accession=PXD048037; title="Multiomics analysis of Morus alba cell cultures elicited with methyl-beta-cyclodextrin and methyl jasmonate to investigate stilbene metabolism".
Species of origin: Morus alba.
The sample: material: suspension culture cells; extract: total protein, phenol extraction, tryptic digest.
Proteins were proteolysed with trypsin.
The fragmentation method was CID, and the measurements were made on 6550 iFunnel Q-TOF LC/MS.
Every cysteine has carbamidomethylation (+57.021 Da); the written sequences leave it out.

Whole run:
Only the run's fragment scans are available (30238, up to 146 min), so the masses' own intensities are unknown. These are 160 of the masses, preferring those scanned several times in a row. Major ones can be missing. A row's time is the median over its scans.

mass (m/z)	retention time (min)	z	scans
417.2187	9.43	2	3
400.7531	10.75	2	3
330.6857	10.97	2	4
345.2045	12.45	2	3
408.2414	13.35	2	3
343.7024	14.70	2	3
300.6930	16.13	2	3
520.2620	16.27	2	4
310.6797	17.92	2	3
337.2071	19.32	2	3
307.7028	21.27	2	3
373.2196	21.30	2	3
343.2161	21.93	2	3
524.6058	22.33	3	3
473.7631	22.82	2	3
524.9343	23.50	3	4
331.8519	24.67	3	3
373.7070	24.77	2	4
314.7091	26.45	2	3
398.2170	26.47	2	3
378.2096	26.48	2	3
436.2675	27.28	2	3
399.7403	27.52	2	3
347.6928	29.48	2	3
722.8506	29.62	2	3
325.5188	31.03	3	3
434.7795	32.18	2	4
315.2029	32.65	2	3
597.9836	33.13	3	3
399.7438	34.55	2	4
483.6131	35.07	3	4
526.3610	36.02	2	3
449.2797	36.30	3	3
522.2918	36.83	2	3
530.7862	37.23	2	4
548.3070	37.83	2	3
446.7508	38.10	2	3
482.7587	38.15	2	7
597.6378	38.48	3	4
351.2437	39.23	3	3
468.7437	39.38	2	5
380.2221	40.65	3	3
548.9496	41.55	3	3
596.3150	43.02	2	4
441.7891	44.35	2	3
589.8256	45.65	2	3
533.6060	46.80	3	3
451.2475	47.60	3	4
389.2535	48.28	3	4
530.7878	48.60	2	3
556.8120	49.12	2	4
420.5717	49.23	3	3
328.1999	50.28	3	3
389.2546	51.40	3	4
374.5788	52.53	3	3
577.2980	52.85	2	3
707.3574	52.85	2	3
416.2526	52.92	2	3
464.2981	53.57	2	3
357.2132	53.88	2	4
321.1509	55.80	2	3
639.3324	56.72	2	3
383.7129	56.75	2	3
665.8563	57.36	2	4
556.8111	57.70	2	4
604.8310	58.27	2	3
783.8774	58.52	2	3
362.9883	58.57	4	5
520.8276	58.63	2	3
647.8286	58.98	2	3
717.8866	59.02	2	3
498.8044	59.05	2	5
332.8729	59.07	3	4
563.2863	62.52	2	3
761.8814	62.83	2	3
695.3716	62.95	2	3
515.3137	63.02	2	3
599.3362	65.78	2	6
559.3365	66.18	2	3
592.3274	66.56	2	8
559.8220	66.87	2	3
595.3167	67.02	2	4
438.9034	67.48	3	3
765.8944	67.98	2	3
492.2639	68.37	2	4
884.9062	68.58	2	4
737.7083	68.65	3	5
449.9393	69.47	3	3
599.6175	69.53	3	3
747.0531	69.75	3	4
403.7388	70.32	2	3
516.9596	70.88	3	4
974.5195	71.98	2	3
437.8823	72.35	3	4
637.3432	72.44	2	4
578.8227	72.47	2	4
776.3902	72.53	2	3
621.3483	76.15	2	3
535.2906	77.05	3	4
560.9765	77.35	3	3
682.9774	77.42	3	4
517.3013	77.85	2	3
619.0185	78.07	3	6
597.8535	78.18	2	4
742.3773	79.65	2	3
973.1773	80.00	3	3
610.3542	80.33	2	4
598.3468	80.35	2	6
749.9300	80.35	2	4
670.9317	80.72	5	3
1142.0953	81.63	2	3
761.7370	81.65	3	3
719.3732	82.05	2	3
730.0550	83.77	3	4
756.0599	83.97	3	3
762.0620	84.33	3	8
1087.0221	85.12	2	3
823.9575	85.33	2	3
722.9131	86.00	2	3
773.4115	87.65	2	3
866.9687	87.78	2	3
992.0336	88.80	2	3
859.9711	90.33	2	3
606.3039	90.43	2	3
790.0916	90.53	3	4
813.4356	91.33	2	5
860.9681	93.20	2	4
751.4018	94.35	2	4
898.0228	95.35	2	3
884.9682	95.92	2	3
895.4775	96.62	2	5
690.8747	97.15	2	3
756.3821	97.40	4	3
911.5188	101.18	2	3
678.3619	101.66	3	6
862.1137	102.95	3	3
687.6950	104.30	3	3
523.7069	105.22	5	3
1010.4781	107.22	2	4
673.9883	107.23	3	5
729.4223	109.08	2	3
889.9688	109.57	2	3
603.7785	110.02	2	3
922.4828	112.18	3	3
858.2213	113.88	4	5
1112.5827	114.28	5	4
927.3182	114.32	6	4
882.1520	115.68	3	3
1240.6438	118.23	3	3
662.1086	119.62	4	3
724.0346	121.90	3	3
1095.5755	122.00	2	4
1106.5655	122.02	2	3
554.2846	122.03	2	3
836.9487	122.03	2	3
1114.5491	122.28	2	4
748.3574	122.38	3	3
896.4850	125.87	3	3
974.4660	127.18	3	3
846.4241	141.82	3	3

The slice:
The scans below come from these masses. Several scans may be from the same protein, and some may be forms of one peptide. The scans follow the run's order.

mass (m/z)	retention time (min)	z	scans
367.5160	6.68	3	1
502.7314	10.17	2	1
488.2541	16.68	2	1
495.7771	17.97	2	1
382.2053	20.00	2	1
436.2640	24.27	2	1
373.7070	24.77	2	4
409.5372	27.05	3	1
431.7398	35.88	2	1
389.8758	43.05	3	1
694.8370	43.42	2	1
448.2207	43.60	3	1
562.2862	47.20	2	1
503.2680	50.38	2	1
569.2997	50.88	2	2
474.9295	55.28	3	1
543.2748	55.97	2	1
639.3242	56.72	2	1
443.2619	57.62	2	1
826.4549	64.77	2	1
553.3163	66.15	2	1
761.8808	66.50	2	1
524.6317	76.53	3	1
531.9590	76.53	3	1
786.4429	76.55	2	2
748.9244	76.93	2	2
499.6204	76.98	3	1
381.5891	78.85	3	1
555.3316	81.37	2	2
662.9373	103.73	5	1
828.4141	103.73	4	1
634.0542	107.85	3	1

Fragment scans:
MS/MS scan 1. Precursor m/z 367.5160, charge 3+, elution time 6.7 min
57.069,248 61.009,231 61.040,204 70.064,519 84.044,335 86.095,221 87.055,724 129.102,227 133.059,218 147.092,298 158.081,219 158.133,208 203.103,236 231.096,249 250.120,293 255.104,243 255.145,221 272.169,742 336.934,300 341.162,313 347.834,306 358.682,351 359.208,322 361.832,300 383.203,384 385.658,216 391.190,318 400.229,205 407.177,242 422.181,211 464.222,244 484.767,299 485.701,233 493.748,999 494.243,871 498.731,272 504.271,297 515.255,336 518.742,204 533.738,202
Peptide: NSRPMDQPR (prob. 0.95)
Source protein: MORF/ORRM1/DAG-like MORF domain-containing protein (L484_003751, W9ST80, Morus notabilis)
Peak labels:
mz,ion
272.169,y2
400.229,y3
515.255,y4
493.748,y8 2+
255.145,y2-NH3
383.203,y3-NH3
341.162,b3-NH3
87.055,a1
361.832,precursor-NH3 3+
70.064,imm. P
84.044,imm. Q-NH3

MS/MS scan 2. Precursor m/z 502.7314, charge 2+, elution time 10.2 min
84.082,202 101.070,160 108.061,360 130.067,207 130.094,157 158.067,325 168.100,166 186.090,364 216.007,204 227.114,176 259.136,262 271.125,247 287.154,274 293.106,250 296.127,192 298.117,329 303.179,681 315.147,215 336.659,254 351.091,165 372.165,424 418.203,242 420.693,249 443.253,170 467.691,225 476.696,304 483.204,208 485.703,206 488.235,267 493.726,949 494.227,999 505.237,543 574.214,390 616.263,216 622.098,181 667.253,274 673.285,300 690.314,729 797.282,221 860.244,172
Peptide: QWGQSDQR (prob. 0.99)
Source protein: MORF/ORRM1/DAG-like MORF domain-containing protein (L484_003751, W9ST80, Morus notabilis)
Peak labels:
mz,ion
303.179,y2
418.203,y3
505.237,y4
690.314,y6
315.147,b2
372.165,b3
616.263,y5-NH3
673.285,y6-NH3
336.659,y6-H2O 2+
298.117,b2-NH3
483.204,b4-NH3
101.070,a1
287.154,a2
493.726,precursor-H2O 2+
494.227,precursor-H2O 2+ isotope

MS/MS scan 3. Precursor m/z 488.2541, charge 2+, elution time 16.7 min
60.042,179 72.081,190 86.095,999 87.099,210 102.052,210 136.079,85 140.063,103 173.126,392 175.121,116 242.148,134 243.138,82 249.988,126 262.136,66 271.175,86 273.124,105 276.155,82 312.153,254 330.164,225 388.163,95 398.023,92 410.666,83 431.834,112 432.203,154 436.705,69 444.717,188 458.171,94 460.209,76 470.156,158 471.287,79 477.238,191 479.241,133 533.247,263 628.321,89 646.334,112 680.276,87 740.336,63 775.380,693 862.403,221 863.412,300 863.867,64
Peptide: LSEIEQEK (prob. 0.99)
Source protein: Aldo-keto reductase family 4 member C10 (L484_016980, W9QG57, Morus notabilis)
Peak labels:
mz,ion
276.155,y2
533.247,y4
646.334,y5
775.380,y6
862.403,y7
330.164,b3
628.321,y5-H2O
312.153,b3-H2O
173.126,a2
479.241,precursor-H2O 2+
86.095,imm. L/I
87.099,imm. L/I isotope

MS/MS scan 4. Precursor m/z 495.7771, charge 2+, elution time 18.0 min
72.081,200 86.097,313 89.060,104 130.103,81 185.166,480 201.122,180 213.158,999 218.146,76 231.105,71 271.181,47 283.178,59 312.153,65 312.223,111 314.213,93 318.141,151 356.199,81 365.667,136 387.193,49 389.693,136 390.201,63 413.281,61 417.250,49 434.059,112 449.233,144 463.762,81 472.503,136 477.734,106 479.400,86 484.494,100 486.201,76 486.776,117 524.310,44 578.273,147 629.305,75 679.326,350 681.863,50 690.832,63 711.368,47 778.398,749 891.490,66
Peptide: VLVTCSRR (prob. 0.85)
Source protein: Brix domain-containing protein (L484_025668, W9R8V2, Morus notabilis)
Peak labels:
mz,ion
578.273,y4
679.326,y5
778.398,y6
389.693,y6 2+
891.490,y7
213.158,b2
312.223,b3
413.281,b4
185.166,a2
486.776,precursor-H2O 2+
201.122,int VT
72.081,imm. V
86.097,imm. L/I

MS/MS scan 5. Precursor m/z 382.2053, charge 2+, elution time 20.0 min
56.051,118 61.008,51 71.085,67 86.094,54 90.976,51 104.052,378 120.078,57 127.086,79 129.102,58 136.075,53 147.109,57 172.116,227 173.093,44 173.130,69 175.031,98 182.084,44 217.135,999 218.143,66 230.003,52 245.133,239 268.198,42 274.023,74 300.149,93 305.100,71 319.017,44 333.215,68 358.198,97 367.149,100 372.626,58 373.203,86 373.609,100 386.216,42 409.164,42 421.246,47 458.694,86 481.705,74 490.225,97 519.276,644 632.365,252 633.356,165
Peptide: MIADVSK (prob. 0.80)
Source protein: UDP-glucose 6-dehydrogenase (L484_021004, W9R4P1, Morus notabilis), if the peptide is right
Peak labels:
mz,ion
333.215,y3
519.276,y5
632.365,y6
245.133,b2
129.102,y1-H2O
217.135,a2
373.203,precursor-H2O 2+
86.094,imm. L/I
104.052,imm. M

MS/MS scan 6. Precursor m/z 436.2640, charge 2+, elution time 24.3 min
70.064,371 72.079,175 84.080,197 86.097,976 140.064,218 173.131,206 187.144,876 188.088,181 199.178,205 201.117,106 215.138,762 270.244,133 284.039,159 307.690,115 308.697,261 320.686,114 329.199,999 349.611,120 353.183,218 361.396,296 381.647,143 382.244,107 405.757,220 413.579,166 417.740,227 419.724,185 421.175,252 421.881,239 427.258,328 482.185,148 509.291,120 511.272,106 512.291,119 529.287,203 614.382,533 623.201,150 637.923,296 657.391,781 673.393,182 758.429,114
Peptide: unassigned

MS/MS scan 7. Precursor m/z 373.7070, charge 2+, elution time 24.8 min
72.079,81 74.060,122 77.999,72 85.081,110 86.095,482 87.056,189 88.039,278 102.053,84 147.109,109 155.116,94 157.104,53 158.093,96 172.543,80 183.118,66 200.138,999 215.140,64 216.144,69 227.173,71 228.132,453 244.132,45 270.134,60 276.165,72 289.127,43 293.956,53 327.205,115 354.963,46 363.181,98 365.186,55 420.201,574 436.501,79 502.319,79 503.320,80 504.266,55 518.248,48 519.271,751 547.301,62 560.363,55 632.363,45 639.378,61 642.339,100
Peptide: NIVGDTK (prob. 0.85)
Source protein: ABC transporter G family member 32 (L484_025603, W9RJB9, Morus notabilis)
Peak labels:
mz,ion
147.109,y1
363.181,y3
420.201,y4
519.271,y5
632.363,y6
228.132,b2
327.205,b3
87.056,a1
200.138,a2
365.186,precursor-NH3 2+
72.079,imm. V
74.060,imm. T
86.095,imm. L/I
88.039,imm. D

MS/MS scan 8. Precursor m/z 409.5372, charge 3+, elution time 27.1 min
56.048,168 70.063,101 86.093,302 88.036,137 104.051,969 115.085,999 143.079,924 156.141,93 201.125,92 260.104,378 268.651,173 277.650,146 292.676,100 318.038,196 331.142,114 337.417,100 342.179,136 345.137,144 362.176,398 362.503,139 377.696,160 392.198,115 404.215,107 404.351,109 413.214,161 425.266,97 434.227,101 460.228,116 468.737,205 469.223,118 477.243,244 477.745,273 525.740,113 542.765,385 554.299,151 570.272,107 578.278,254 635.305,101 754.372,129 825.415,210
Peptide: AAMQAAEELHR (prob. 0.99)
Source protein: Peptidyl-prolyl cis-trans isomerase E (L484_026449, W9RAJ7, Morus notabilis)
Peak labels:
mz,ion
425.266,y3
554.299,y4
342.179,y5 2+
754.372,y6
377.696,y6 2+
825.415,y7
413.214,y7 2+
477.243,y8 2+
542.765,y9 2+
362.176,y9 3+
578.278,y10 2+
143.079,b2
268.651,y4-H2O 2+
404.215,y7-H2O 2+
468.737,y8-NH3 2+
115.085,a2
260.104,int MQ
331.142,int AMQ
104.051,imm. M
477.745,y8 2+ isotope

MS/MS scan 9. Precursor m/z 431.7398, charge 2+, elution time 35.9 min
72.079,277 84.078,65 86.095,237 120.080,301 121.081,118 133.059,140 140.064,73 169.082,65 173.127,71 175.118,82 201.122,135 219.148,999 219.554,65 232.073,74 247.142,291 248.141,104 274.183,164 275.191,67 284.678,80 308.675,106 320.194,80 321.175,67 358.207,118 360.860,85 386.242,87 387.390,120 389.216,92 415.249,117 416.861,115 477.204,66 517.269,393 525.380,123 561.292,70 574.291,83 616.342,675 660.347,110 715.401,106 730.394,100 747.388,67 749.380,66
Peptide: FVVQDVR (prob. 0.90)
Source protein: Alanyl-tRNA editing protein AlaX-L (L484_023538, W9R6Z4, Morus notabilis)
Peak labels:
mz,ion
175.118,y1
274.183,y2
389.216,y3
517.269,y4
616.342,y5
308.675,y5 2+
715.401,y6
358.207,y6 2+
247.142,b2
219.148,a2
72.079,imm. V
120.080,imm. F

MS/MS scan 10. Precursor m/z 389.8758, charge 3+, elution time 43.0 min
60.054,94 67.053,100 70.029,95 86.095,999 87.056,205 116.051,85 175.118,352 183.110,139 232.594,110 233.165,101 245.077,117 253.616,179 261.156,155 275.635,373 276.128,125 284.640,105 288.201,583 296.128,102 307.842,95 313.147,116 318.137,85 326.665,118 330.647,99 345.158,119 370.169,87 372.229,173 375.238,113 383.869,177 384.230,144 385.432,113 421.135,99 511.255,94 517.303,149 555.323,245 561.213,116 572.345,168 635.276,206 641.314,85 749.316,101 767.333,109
Peptide: EDHTIGNILR (prob. 0.99)
Source protein: DNA-directed RNA polymerase RBP11-like dimerisation domain-containing protein (L484_004214, W9RE93, Morus notabilis)
Peak labels:
mz,ion
175.118,y1
288.201,y2
572.345,y5
245.077,b2
767.333,b7
555.323,y5-NH3
635.276,b6-H2O
318.137,b6-H2O 2+
749.316,b7-H2O
383.869,precursor-H2O 3+
86.095,imm. L/I
87.056,imm. N

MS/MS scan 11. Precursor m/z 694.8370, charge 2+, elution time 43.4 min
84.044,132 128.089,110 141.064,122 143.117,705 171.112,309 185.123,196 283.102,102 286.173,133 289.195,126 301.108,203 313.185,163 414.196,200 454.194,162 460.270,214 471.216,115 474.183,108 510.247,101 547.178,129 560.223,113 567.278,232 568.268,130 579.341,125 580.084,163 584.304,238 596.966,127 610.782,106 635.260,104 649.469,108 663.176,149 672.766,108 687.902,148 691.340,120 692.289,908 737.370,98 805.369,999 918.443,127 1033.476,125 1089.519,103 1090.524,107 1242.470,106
Peptide: GIEGNILGGSDNDK (prob. 0.90)
Source protein: C2H2-type domain-containing protein (L484_022506, W9QUS4, Morus notabilis)
Peak labels:
mz,ion
635.260,y6
692.289,y7
805.369,y8
918.443,y9
1089.519,y11
171.112,b2
471.216,b5
584.304,b6
474.183,y4-NH3
560.223,y5-H2O
454.194,b5-NH3
567.278,b6-NH3
737.370,b8-NH3
143.117,a2
414.196,int IEGN
84.044,imm. E-H2O
1090.524,y11 isotope

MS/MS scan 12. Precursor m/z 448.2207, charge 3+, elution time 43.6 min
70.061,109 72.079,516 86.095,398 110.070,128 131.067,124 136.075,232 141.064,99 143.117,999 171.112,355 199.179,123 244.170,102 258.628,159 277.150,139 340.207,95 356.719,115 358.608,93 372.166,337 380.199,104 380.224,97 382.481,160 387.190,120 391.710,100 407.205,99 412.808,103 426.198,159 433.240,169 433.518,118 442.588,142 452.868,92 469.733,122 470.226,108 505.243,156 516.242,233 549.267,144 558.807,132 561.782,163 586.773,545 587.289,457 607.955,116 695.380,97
Peptide: AVYAHWVPEDR (prob. 0.90)
Source protein: UDP-glucose 6-dehydrogenase (L484_021004, W9R4P1, Morus notabilis)
Peak labels:
mz,ion
516.242,y4
258.628,y4 2+
469.733,y7 2+
505.243,y8 2+
586.773,y9 2+
171.112,b2
143.117,a2
372.166,int YAH
72.079,imm. V
110.070,imm. H
136.075,imm. Y

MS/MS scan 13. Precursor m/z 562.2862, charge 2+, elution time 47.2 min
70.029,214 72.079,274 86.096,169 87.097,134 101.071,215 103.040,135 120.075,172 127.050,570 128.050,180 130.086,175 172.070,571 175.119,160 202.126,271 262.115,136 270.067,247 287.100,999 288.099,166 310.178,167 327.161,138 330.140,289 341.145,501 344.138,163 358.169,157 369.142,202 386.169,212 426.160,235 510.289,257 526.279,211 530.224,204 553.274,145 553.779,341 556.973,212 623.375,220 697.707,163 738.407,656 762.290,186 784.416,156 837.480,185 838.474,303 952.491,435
Peptide: GNDVDLSLYK (prob. 0.75)
Peak labels:
mz,ion
310.178,y2
510.289,y4
623.375,y5
738.407,y6
837.480,y7
952.491,y8
172.070,b2
287.100,b3
386.169,b4
130.086,y1-NH3
270.067,b3-NH3
369.142,b4-NH3
553.274,precursor-H2O 2+
553.779,precursor-NH3 2+
72.079,imm. V
86.096,imm. L/I

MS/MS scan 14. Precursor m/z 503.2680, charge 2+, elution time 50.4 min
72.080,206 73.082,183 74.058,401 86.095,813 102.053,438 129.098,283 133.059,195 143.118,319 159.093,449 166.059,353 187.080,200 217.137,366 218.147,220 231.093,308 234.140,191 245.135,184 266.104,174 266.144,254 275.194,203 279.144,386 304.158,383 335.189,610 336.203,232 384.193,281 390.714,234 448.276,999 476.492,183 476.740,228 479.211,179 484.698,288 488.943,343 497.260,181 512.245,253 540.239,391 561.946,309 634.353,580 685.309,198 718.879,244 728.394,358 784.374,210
Peptide: EELWITSK (prob. 0.90)
Source protein: Aldo-keto reductase family 4 member C10 (L484_016980, W9QG57, Morus notabilis)
Peak labels:
mz,ion
335.189,y3
448.276,y4
634.353,y5
540.239,b4-H2O
102.053,a1
86.095,imm. L/I
159.093,imm. W

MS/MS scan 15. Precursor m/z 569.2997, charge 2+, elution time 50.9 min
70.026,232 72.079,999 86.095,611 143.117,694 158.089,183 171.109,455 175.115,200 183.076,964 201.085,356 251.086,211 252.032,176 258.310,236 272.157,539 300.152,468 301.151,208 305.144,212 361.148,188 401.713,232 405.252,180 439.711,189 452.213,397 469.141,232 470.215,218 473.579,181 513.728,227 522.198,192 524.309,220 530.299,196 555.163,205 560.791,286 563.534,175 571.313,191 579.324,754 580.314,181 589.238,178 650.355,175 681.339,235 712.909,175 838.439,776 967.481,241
Peptide: [Acetyl]-SAVSTAGYLAR (prob. 0.90)
Source protein: NADH dehydrogenase [ubiquinone] 1 beta subcomplex subunit 9 (L484_004478, W9R9D4, Morus notabilis)
Peak labels:
mz,ion
175.115,y1
579.324,y5
650.355,y6
838.439,y8
201.085,b2
300.152,b3
158.089,y1-NH3
183.076,b2-H2O
470.215,b5-H2O
272.157,a3
72.079,imm. V
86.095,imm. L/I

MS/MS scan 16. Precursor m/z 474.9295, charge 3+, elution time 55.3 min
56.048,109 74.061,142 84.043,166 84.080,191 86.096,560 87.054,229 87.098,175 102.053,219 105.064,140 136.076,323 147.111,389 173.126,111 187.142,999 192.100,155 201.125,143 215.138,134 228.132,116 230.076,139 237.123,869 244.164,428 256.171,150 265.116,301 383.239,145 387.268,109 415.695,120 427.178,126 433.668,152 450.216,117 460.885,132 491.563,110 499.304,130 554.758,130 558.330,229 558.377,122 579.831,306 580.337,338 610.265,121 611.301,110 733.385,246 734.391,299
Peptide: no confident match

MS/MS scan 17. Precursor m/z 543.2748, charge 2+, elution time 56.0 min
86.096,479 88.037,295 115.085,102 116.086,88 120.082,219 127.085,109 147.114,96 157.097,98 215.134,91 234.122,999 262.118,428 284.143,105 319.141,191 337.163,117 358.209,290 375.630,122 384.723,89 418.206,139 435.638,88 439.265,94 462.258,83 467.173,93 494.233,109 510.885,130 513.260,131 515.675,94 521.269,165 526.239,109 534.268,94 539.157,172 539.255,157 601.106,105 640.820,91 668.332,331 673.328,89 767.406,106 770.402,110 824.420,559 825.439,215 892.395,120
Peptide: NFGVFYPNK (prob. 0.99)
Source protein: glucan endo-1,3-beta-D-glucosidase (V5XWU1, Morus alba)
Peak labels:
mz,ion
147.114,y1
358.209,y3
521.269,y4
668.332,y5
767.406,y6
824.420,y7
262.118,b2
319.141,b3
418.206,b4
234.122,a2
534.268,precursor-H2O 2+
157.097,int GV
120.082,imm. F

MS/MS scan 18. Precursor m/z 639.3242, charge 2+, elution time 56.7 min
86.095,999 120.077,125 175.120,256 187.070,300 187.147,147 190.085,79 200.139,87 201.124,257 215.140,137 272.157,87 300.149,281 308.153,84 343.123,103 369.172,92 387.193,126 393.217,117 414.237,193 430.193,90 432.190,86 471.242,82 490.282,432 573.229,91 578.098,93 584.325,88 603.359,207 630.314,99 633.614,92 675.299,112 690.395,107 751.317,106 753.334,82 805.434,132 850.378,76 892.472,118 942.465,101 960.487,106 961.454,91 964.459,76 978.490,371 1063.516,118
Peptide: DAISSNSIPAFR (prob. 0.90)
Source protein: Uncharacterized protein (L484_000915, W9S1Z0, Morus notabilis)
Peak labels:
mz,ion
175.120,y1
393.217,y3
490.282,y4
603.359,y5
690.395,y6
978.490,y9
187.070,b2
300.149,b3
387.193,b4
675.299,b7
960.487,y9-H2O
369.172,b4-H2O
272.157,a3
630.314,precursor-H2O 2+
201.124,int IS
86.095,imm. L/I

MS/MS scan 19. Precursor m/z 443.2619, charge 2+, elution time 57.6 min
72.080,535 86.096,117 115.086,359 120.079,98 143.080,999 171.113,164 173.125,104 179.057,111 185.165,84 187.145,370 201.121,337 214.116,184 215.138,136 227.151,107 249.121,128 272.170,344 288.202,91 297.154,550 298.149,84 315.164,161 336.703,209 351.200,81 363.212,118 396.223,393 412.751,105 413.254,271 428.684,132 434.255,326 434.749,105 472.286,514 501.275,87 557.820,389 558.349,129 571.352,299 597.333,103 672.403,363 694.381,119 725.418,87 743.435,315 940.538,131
Peptide: VSQVSLPR (prob. 0.95)
Source protein: Cell division control protein 24 OB domain-containing protein (L484_004195, W9RFZ7, Morus notabilis)
Peak labels:
mz,ion
272.170,y2
472.286,y4
571.352,y5
315.164,b3
297.154,b3-H2O
396.223,b4-H2O
434.255,precursor-H2O 2+
434.749,precursor-NH3 2+
72.080,imm. V
86.096,imm. L/I

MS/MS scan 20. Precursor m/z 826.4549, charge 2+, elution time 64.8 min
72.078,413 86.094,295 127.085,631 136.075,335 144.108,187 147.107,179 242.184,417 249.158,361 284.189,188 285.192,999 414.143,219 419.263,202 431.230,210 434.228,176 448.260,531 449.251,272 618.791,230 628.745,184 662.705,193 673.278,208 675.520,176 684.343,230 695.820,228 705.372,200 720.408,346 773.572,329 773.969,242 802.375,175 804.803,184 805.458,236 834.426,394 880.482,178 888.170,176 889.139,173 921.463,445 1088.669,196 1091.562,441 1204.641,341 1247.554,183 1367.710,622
Peptide: IK[Carbamyl]YIGLSEASASTIR (prob. 0.35)
Source protein: NADP-dependent oxidoreductase domain-containing protein (L484_021750, W9RWG0, Morus notabilis), if the peptide is right
Peak labels:
mz,ion
834.426,y8
921.463,y9
1091.562,y11
1204.641,y12
1367.710,y13
285.192,b2
448.260,b3
431.230,b3-NH3
86.094,imm. L/I
136.075,imm. Y

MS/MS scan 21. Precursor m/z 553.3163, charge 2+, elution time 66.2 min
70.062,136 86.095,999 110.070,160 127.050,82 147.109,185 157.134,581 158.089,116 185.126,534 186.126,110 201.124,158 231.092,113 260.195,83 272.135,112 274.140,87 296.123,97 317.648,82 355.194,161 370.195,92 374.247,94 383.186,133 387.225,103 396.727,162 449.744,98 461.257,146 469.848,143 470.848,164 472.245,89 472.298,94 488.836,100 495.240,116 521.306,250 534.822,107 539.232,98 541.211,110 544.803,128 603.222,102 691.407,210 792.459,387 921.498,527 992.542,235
Peptide: LAETGIFNLK (prob. 0.99)
Source protein: Succinate-semialdehyde dehydrogenase (Acetylating) (L484_013106, W9RCD5, Morus notabilis)
Peak labels:
mz,ion
260.195,y2
374.247,y3
521.306,y4
691.407,y6
792.459,y7
396.727,y7 2+
921.498,y8
461.257,y8 2+
992.542,y9
185.126,b2
472.245,b5
157.134,a2
544.803,precursor-NH3 2+
86.095,imm. L/I

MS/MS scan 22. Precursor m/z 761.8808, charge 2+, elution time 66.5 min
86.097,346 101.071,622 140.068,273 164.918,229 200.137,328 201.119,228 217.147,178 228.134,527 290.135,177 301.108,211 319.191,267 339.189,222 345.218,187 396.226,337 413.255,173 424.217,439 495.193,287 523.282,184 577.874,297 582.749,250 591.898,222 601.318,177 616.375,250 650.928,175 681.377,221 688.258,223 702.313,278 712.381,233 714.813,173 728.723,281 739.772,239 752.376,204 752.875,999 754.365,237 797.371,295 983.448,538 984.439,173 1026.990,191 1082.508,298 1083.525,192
Peptide: QVNVVWDAYEATK (prob. 0.90)
Source protein: UDP-glucose 6-dehydrogenase (L484_021004, W9R4P1, Morus notabilis)
Peak labels:
mz,ion
797.371,y7
983.448,y8
1082.508,y9
228.134,b2
424.217,b4-NH3
523.282,b5-NH3
101.071,a1
200.137,a2
752.875,precursor-H2O 2+

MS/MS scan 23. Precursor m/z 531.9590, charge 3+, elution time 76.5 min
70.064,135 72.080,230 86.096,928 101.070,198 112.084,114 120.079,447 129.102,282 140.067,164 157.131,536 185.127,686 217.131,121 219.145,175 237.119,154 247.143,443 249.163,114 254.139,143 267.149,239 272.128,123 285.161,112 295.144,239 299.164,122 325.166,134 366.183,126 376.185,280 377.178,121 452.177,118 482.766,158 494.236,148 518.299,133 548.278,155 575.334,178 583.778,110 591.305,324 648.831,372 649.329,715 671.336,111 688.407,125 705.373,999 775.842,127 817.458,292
Peptide: not identified

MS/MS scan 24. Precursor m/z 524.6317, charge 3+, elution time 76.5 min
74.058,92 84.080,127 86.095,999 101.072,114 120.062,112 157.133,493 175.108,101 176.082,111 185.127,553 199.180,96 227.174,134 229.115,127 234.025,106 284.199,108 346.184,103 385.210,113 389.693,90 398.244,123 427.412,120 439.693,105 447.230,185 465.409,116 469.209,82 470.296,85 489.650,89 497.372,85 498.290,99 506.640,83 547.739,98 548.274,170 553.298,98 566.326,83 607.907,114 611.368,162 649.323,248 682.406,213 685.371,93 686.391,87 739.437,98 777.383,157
Peptide: ALLDVGLIQTTTGNR (prob. 0.99)
Source protein: 60S ribosomal protein L5 (L484_020380, W9RF78, Morus notabilis)
Peak labels:
mz,ion
346.184,y3
447.230,y4
548.274,y5
649.323,y6
777.383,y7
185.127,b2
682.406,b7
685.371,y13-H2O 2+
157.133,a2
199.180,int LL-CO
227.174,int LL
229.115,int LD
86.095,imm. L/I
101.072,imm. Q

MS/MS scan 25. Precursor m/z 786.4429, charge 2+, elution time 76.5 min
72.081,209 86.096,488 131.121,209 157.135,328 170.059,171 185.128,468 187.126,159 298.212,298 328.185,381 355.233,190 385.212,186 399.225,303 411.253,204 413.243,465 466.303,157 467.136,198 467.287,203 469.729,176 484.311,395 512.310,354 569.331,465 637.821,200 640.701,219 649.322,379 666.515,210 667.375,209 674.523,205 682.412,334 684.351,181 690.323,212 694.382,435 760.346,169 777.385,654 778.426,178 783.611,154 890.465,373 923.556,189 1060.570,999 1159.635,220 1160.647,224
The same neutral mass as scan 24, in a different charge state and at about the same time. Recurring here: scan 24's b2, b7, y6 and y7.
Peptide: ALLDVGLIQTTTGNR (prob. 0.99)
Source protein: 60S ribosomal protein L5 (L484_020380, W9RF78, Morus notabilis)
Peak labels:
mz,ion
649.322,y6
777.385,y7
890.465,y8
1060.570,y10
1159.635,y11
694.382,y13 2+
185.128,b2
298.212,b3
413.243,b4
512.310,b5
569.331,b6
682.412,b7
923.556,b9
760.346,y7-NH3
157.135,a2
484.311,a5
328.185,int LDV
355.233,int LIQ
72.081,imm. V
86.096,imm. L/I
1160.647,y11 isotope

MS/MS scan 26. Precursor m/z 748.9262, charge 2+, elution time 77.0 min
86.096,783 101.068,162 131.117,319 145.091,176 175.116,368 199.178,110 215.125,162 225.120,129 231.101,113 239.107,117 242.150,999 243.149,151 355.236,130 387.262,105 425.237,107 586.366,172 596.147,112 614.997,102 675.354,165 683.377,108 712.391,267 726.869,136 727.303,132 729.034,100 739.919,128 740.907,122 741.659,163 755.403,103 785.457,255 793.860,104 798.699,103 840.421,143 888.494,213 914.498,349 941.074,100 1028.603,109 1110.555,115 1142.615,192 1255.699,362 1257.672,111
Peptide: IQLDIEQAQALVR (prob. 0.99)
Source protein: C2H2-type domain-containing protein (L484_022506, W9QUS4, Morus notabilis)
Peak labels:
mz,ion
175.116,y1
586.366,y5
785.457,y7
914.498,y8
1142.615,y10
1255.699,y11
242.150,b2
355.236,b3
712.391,b6
683.377,y12-H2O 2+
225.120,b2-NH3
739.919,precursor-H2O 2+
86.096,imm. L/I

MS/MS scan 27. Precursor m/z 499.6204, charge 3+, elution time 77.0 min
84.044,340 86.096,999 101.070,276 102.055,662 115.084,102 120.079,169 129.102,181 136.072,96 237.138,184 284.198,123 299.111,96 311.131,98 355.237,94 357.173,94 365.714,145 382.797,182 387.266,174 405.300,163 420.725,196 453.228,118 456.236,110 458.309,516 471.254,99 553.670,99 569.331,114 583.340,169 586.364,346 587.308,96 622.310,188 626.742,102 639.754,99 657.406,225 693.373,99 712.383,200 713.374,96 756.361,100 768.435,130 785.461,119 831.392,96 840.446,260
The same neutral mass as scan 26, at another charge and at about the same time. Shared peaks include that scan's b3, b6, y5 and y7.
Peptide: IQLDIEQAQALVR (prob. 0.99)
Source protein: C2H2-type domain-containing protein (L484_022506, W9QUS4, Morus notabilis)
Peak labels:
mz,ion
387.266,y3
458.309,y4
586.364,y5
657.406,y6
785.461,y7
355.237,b3
583.340,b5
712.383,b6
840.446,b7
569.331,y5-NH3
768.435,y7-NH3
453.228,b4-NH3
284.198,int ALV
357.173,int QLD
84.044,imm. E-H2O
86.096,imm. L/I
101.070,imm. Q
102.055,imm. E

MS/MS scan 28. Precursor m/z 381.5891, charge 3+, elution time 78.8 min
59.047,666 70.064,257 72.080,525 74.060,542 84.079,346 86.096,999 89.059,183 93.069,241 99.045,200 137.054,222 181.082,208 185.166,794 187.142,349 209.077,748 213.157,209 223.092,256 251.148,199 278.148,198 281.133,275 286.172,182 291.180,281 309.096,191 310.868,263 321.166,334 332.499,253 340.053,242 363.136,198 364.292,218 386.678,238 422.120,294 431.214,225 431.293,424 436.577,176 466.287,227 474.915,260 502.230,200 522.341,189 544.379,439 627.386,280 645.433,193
Peptide: VITALTLLKK[Carbamyl] (prob. 0.80); or VITALTLLK[Carbamyl]K (prob. 0.05)
These differ only in where the modification sits.
Source protein: Proteasome subunit beta (L484_017699, W9SWZ3, Morus notabilis)
Peak labels for the first candidate:
mz,ion
431.293,y3
544.379,y4
645.433,y5
310.868,y8 3+
522.341,y9 2+
213.157,b2
185.166,a2
286.172,int ITA
72.080,imm. V
74.060,imm. T
84.079,imm. K-NH3
86.096,imm. L/I

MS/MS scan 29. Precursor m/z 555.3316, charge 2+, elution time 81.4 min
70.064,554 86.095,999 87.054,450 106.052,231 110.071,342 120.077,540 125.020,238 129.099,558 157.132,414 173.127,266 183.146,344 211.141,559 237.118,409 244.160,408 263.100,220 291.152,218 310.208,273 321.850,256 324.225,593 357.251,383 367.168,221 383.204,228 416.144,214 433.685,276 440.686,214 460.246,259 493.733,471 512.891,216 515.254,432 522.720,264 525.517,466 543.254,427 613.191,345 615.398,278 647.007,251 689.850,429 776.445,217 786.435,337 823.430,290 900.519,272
Peptide: none found

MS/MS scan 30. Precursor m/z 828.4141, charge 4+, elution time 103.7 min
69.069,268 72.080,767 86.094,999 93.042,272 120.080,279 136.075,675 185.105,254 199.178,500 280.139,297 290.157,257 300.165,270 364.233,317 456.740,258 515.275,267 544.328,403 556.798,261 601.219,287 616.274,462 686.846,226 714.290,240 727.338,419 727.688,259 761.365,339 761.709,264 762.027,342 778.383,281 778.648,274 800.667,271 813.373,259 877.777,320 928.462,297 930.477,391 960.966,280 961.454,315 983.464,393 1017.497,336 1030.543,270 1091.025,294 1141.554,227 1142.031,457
Peptide: LIHHAVDSGVTFLDTSDLYGPFTNEILLGK with a calcium ion in place of two protons (+37.947 Da); the site is not settled (prob. 0.30)
Source protein: NADP-dependent oxidoreductase domain-containing protein (L484_021750, W9RWG0, Morus notabilis) (or a close relative), if the peptide is right
Peak labels:
mz,ion
960.966,y17 2+
1017.497,y18 2+
1091.025,y19 2+
1141.554,y20 2+
364.233,b3
930.477,b9
515.275,b10 2+
616.274,b17 3+
727.338,b20 3+
456.740,b9-H2O 2+
556.798,b11-H2O 2+
199.178,a2
72.080,imm. V
86.094,imm. L/I
120.080,imm. F
136.075,imm. Y

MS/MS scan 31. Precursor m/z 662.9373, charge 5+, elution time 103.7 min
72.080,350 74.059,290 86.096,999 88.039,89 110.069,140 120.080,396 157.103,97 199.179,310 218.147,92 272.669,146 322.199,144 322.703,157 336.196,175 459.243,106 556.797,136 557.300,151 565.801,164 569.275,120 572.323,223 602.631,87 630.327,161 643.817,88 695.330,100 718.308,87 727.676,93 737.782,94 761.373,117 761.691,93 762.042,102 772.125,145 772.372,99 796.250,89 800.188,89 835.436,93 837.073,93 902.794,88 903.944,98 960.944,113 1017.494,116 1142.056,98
Peptide: unidentified

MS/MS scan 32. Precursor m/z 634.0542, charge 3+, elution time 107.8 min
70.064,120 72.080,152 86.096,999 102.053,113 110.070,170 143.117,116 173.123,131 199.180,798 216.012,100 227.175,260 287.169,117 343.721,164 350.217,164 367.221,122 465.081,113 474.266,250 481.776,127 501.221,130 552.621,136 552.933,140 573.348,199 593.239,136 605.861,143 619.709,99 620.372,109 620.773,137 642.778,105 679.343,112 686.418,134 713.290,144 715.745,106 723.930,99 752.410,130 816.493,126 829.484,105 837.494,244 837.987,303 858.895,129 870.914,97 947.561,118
Peptide: LLDIVHPAAK[Carbamyl]ILVDIAR (prob. 0.30)
Source protein: T-complex protein 1 subunit eta (L484_018697, W9S7B2, Morus notabilis), if the peptide is right
Peak labels:
mz,ion
474.266,y4
287.169,y5 2+
686.418,y6
837.494,y15 2+
227.175,b2
199.180,a2
350.217,int IVH
70.064,imm. P
72.080,imm. V
86.096,imm. L/I
110.070,imm. H

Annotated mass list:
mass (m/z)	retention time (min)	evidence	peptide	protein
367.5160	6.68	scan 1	NSRPMDQPR	MORF/ORRM1/DAG-like MORF domain-containing protein (W9ST80)
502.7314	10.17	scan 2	QWGQSDQR	MORF/ORRM1/DAG-like MORF domain-containing protein (W9ST80)
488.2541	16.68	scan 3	LSEIEQEK	Aldo-keto reductase family 4 member C10 (W9QG57)
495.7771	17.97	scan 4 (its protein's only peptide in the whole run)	VLVTCSRR	Brix domain-containing protein (W9R8V2) (rests on one peptide)
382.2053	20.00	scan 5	MIADVSK (uncertain)	UDP-glucose 6-dehydrogenase (W9R4P1), if the peptide is right
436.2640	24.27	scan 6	not assigned	-
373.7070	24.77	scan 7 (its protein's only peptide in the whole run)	NIVGDTK	ABC transporter G family member 32 (W9RJB9) (rests on one peptide)
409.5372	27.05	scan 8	AAMQAAEELHR	Peptidyl-prolyl cis-trans isomerase E (W9RAJ7)
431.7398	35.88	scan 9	FVVQDVR	Alanyl-tRNA editing protein AlaX-L (W9R6Z4)
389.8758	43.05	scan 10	EDHTIGNILR	DNA-directed RNA polymerase RBP11-like dimerisation domain-containing protein (W9RE93)
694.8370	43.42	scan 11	GIEGNILGGSDNDK	C2H2-type domain-containing protein (W9QUS4)
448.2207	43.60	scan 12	AVYAHWVPEDR	UDP-glucose 6-dehydrogenase (W9R4P1)
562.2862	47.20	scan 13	GNDVDLSLYK (uncertain)	-
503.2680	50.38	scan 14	EELWITSK	Aldo-keto reductase family 4 member C10 (W9QG57)
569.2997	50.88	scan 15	[Acetyl]-SAVSTAGYLAR	NADH dehydrogenase [ubiquinone] 1 beta subcomplex subunit 9 (W9R9D4)
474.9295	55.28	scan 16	not assigned	-
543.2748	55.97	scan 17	NFGVFYPNK	glucan endo-1,3-beta-D-glucosidase (V5XWU1)
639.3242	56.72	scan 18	DAISSNSIPAFR	Uncharacterized protein (W9S1Z0)
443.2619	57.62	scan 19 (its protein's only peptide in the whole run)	VSQVSLPR	Cell division control protein 24 OB domain-containing protein (W9RFZ7) (rests on one peptide)
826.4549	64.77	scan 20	IK[Carbamyl]YIGLSEASASTIR (only a guess)	NADP-dependent oxidoreductase domain-containing protein (W9RWG0), if the peptide is right
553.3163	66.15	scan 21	LAETGIFNLK	Succinate-semialdehyde dehydrogenase (Acetylating) (W9RCD5)
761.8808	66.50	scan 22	QVNVVWDAYEATK	UDP-glucose 6-dehydrogenase (W9R4P1)
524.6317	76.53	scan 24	ALLDVGLIQTTTGNR	60S ribosomal protein L5 (W9RF78)
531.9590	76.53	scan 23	not assigned	-
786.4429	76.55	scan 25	ALLDVGLIQTTTGNR	60S ribosomal protein L5 (W9RF78)
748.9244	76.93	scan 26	IQLDIEQAQALVR	C2H2-type domain-containing protein (W9QUS4)
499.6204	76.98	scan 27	IQLDIEQAQALVR	C2H2-type domain-containing protein (W9QUS4)
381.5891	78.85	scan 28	VITALTLLKK[Carbamyl] (site uncertain)	Proteasome subunit beta (W9SWZ3)
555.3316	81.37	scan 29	not assigned	-
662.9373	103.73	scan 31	not assigned	-
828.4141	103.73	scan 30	LIHHAVDSGVTFLDTSDLYGPFTNEILLGK + a calcium ion in place of two protons (+37.947 Da) (site open) (only a guess)	NADP-dependent oxidoreductase domain-containing protein (W9RWG0) (or a close relative), if the peptide is right
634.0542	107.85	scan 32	LLDIVHPAAK[Carbamyl]ILVDIAR (only a guess)	T-complex protein 1 subunit eta (W9S7B2), if the peptide is right

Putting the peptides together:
- Scans 1 and 2: 2 peptides of MORF/ORRM1/DAG-like MORF domain-containing protein (L484_003751, W9ST80, Morus notabilis). These scans cover residues 215-223 and 349-356 of its 461 residues.
- Scans 3 and 14: 2 peptides of Aldo-keto reductase family 4 member C10 (L484_016980, W9QG57, Morus notabilis). These scans cover residues 73-80 and 274-281 of its 307 residues.
- Scans 11, 26 and 27: 2 peptides of C2H2-type domain-containing protein (L484_022506, W9QUS4, Morus notabilis). These scans cover residues 351-363 and 370-383 of its 746 residues.
- Scans 12 and 22: 2 peptides of UDP-glucose 6-dehydrogenase (L484_021004, W9R4P1, Morus notabilis). These scans cover residues 193-203 and 399-411 of its 480 residues. Scan 5 may belong here too.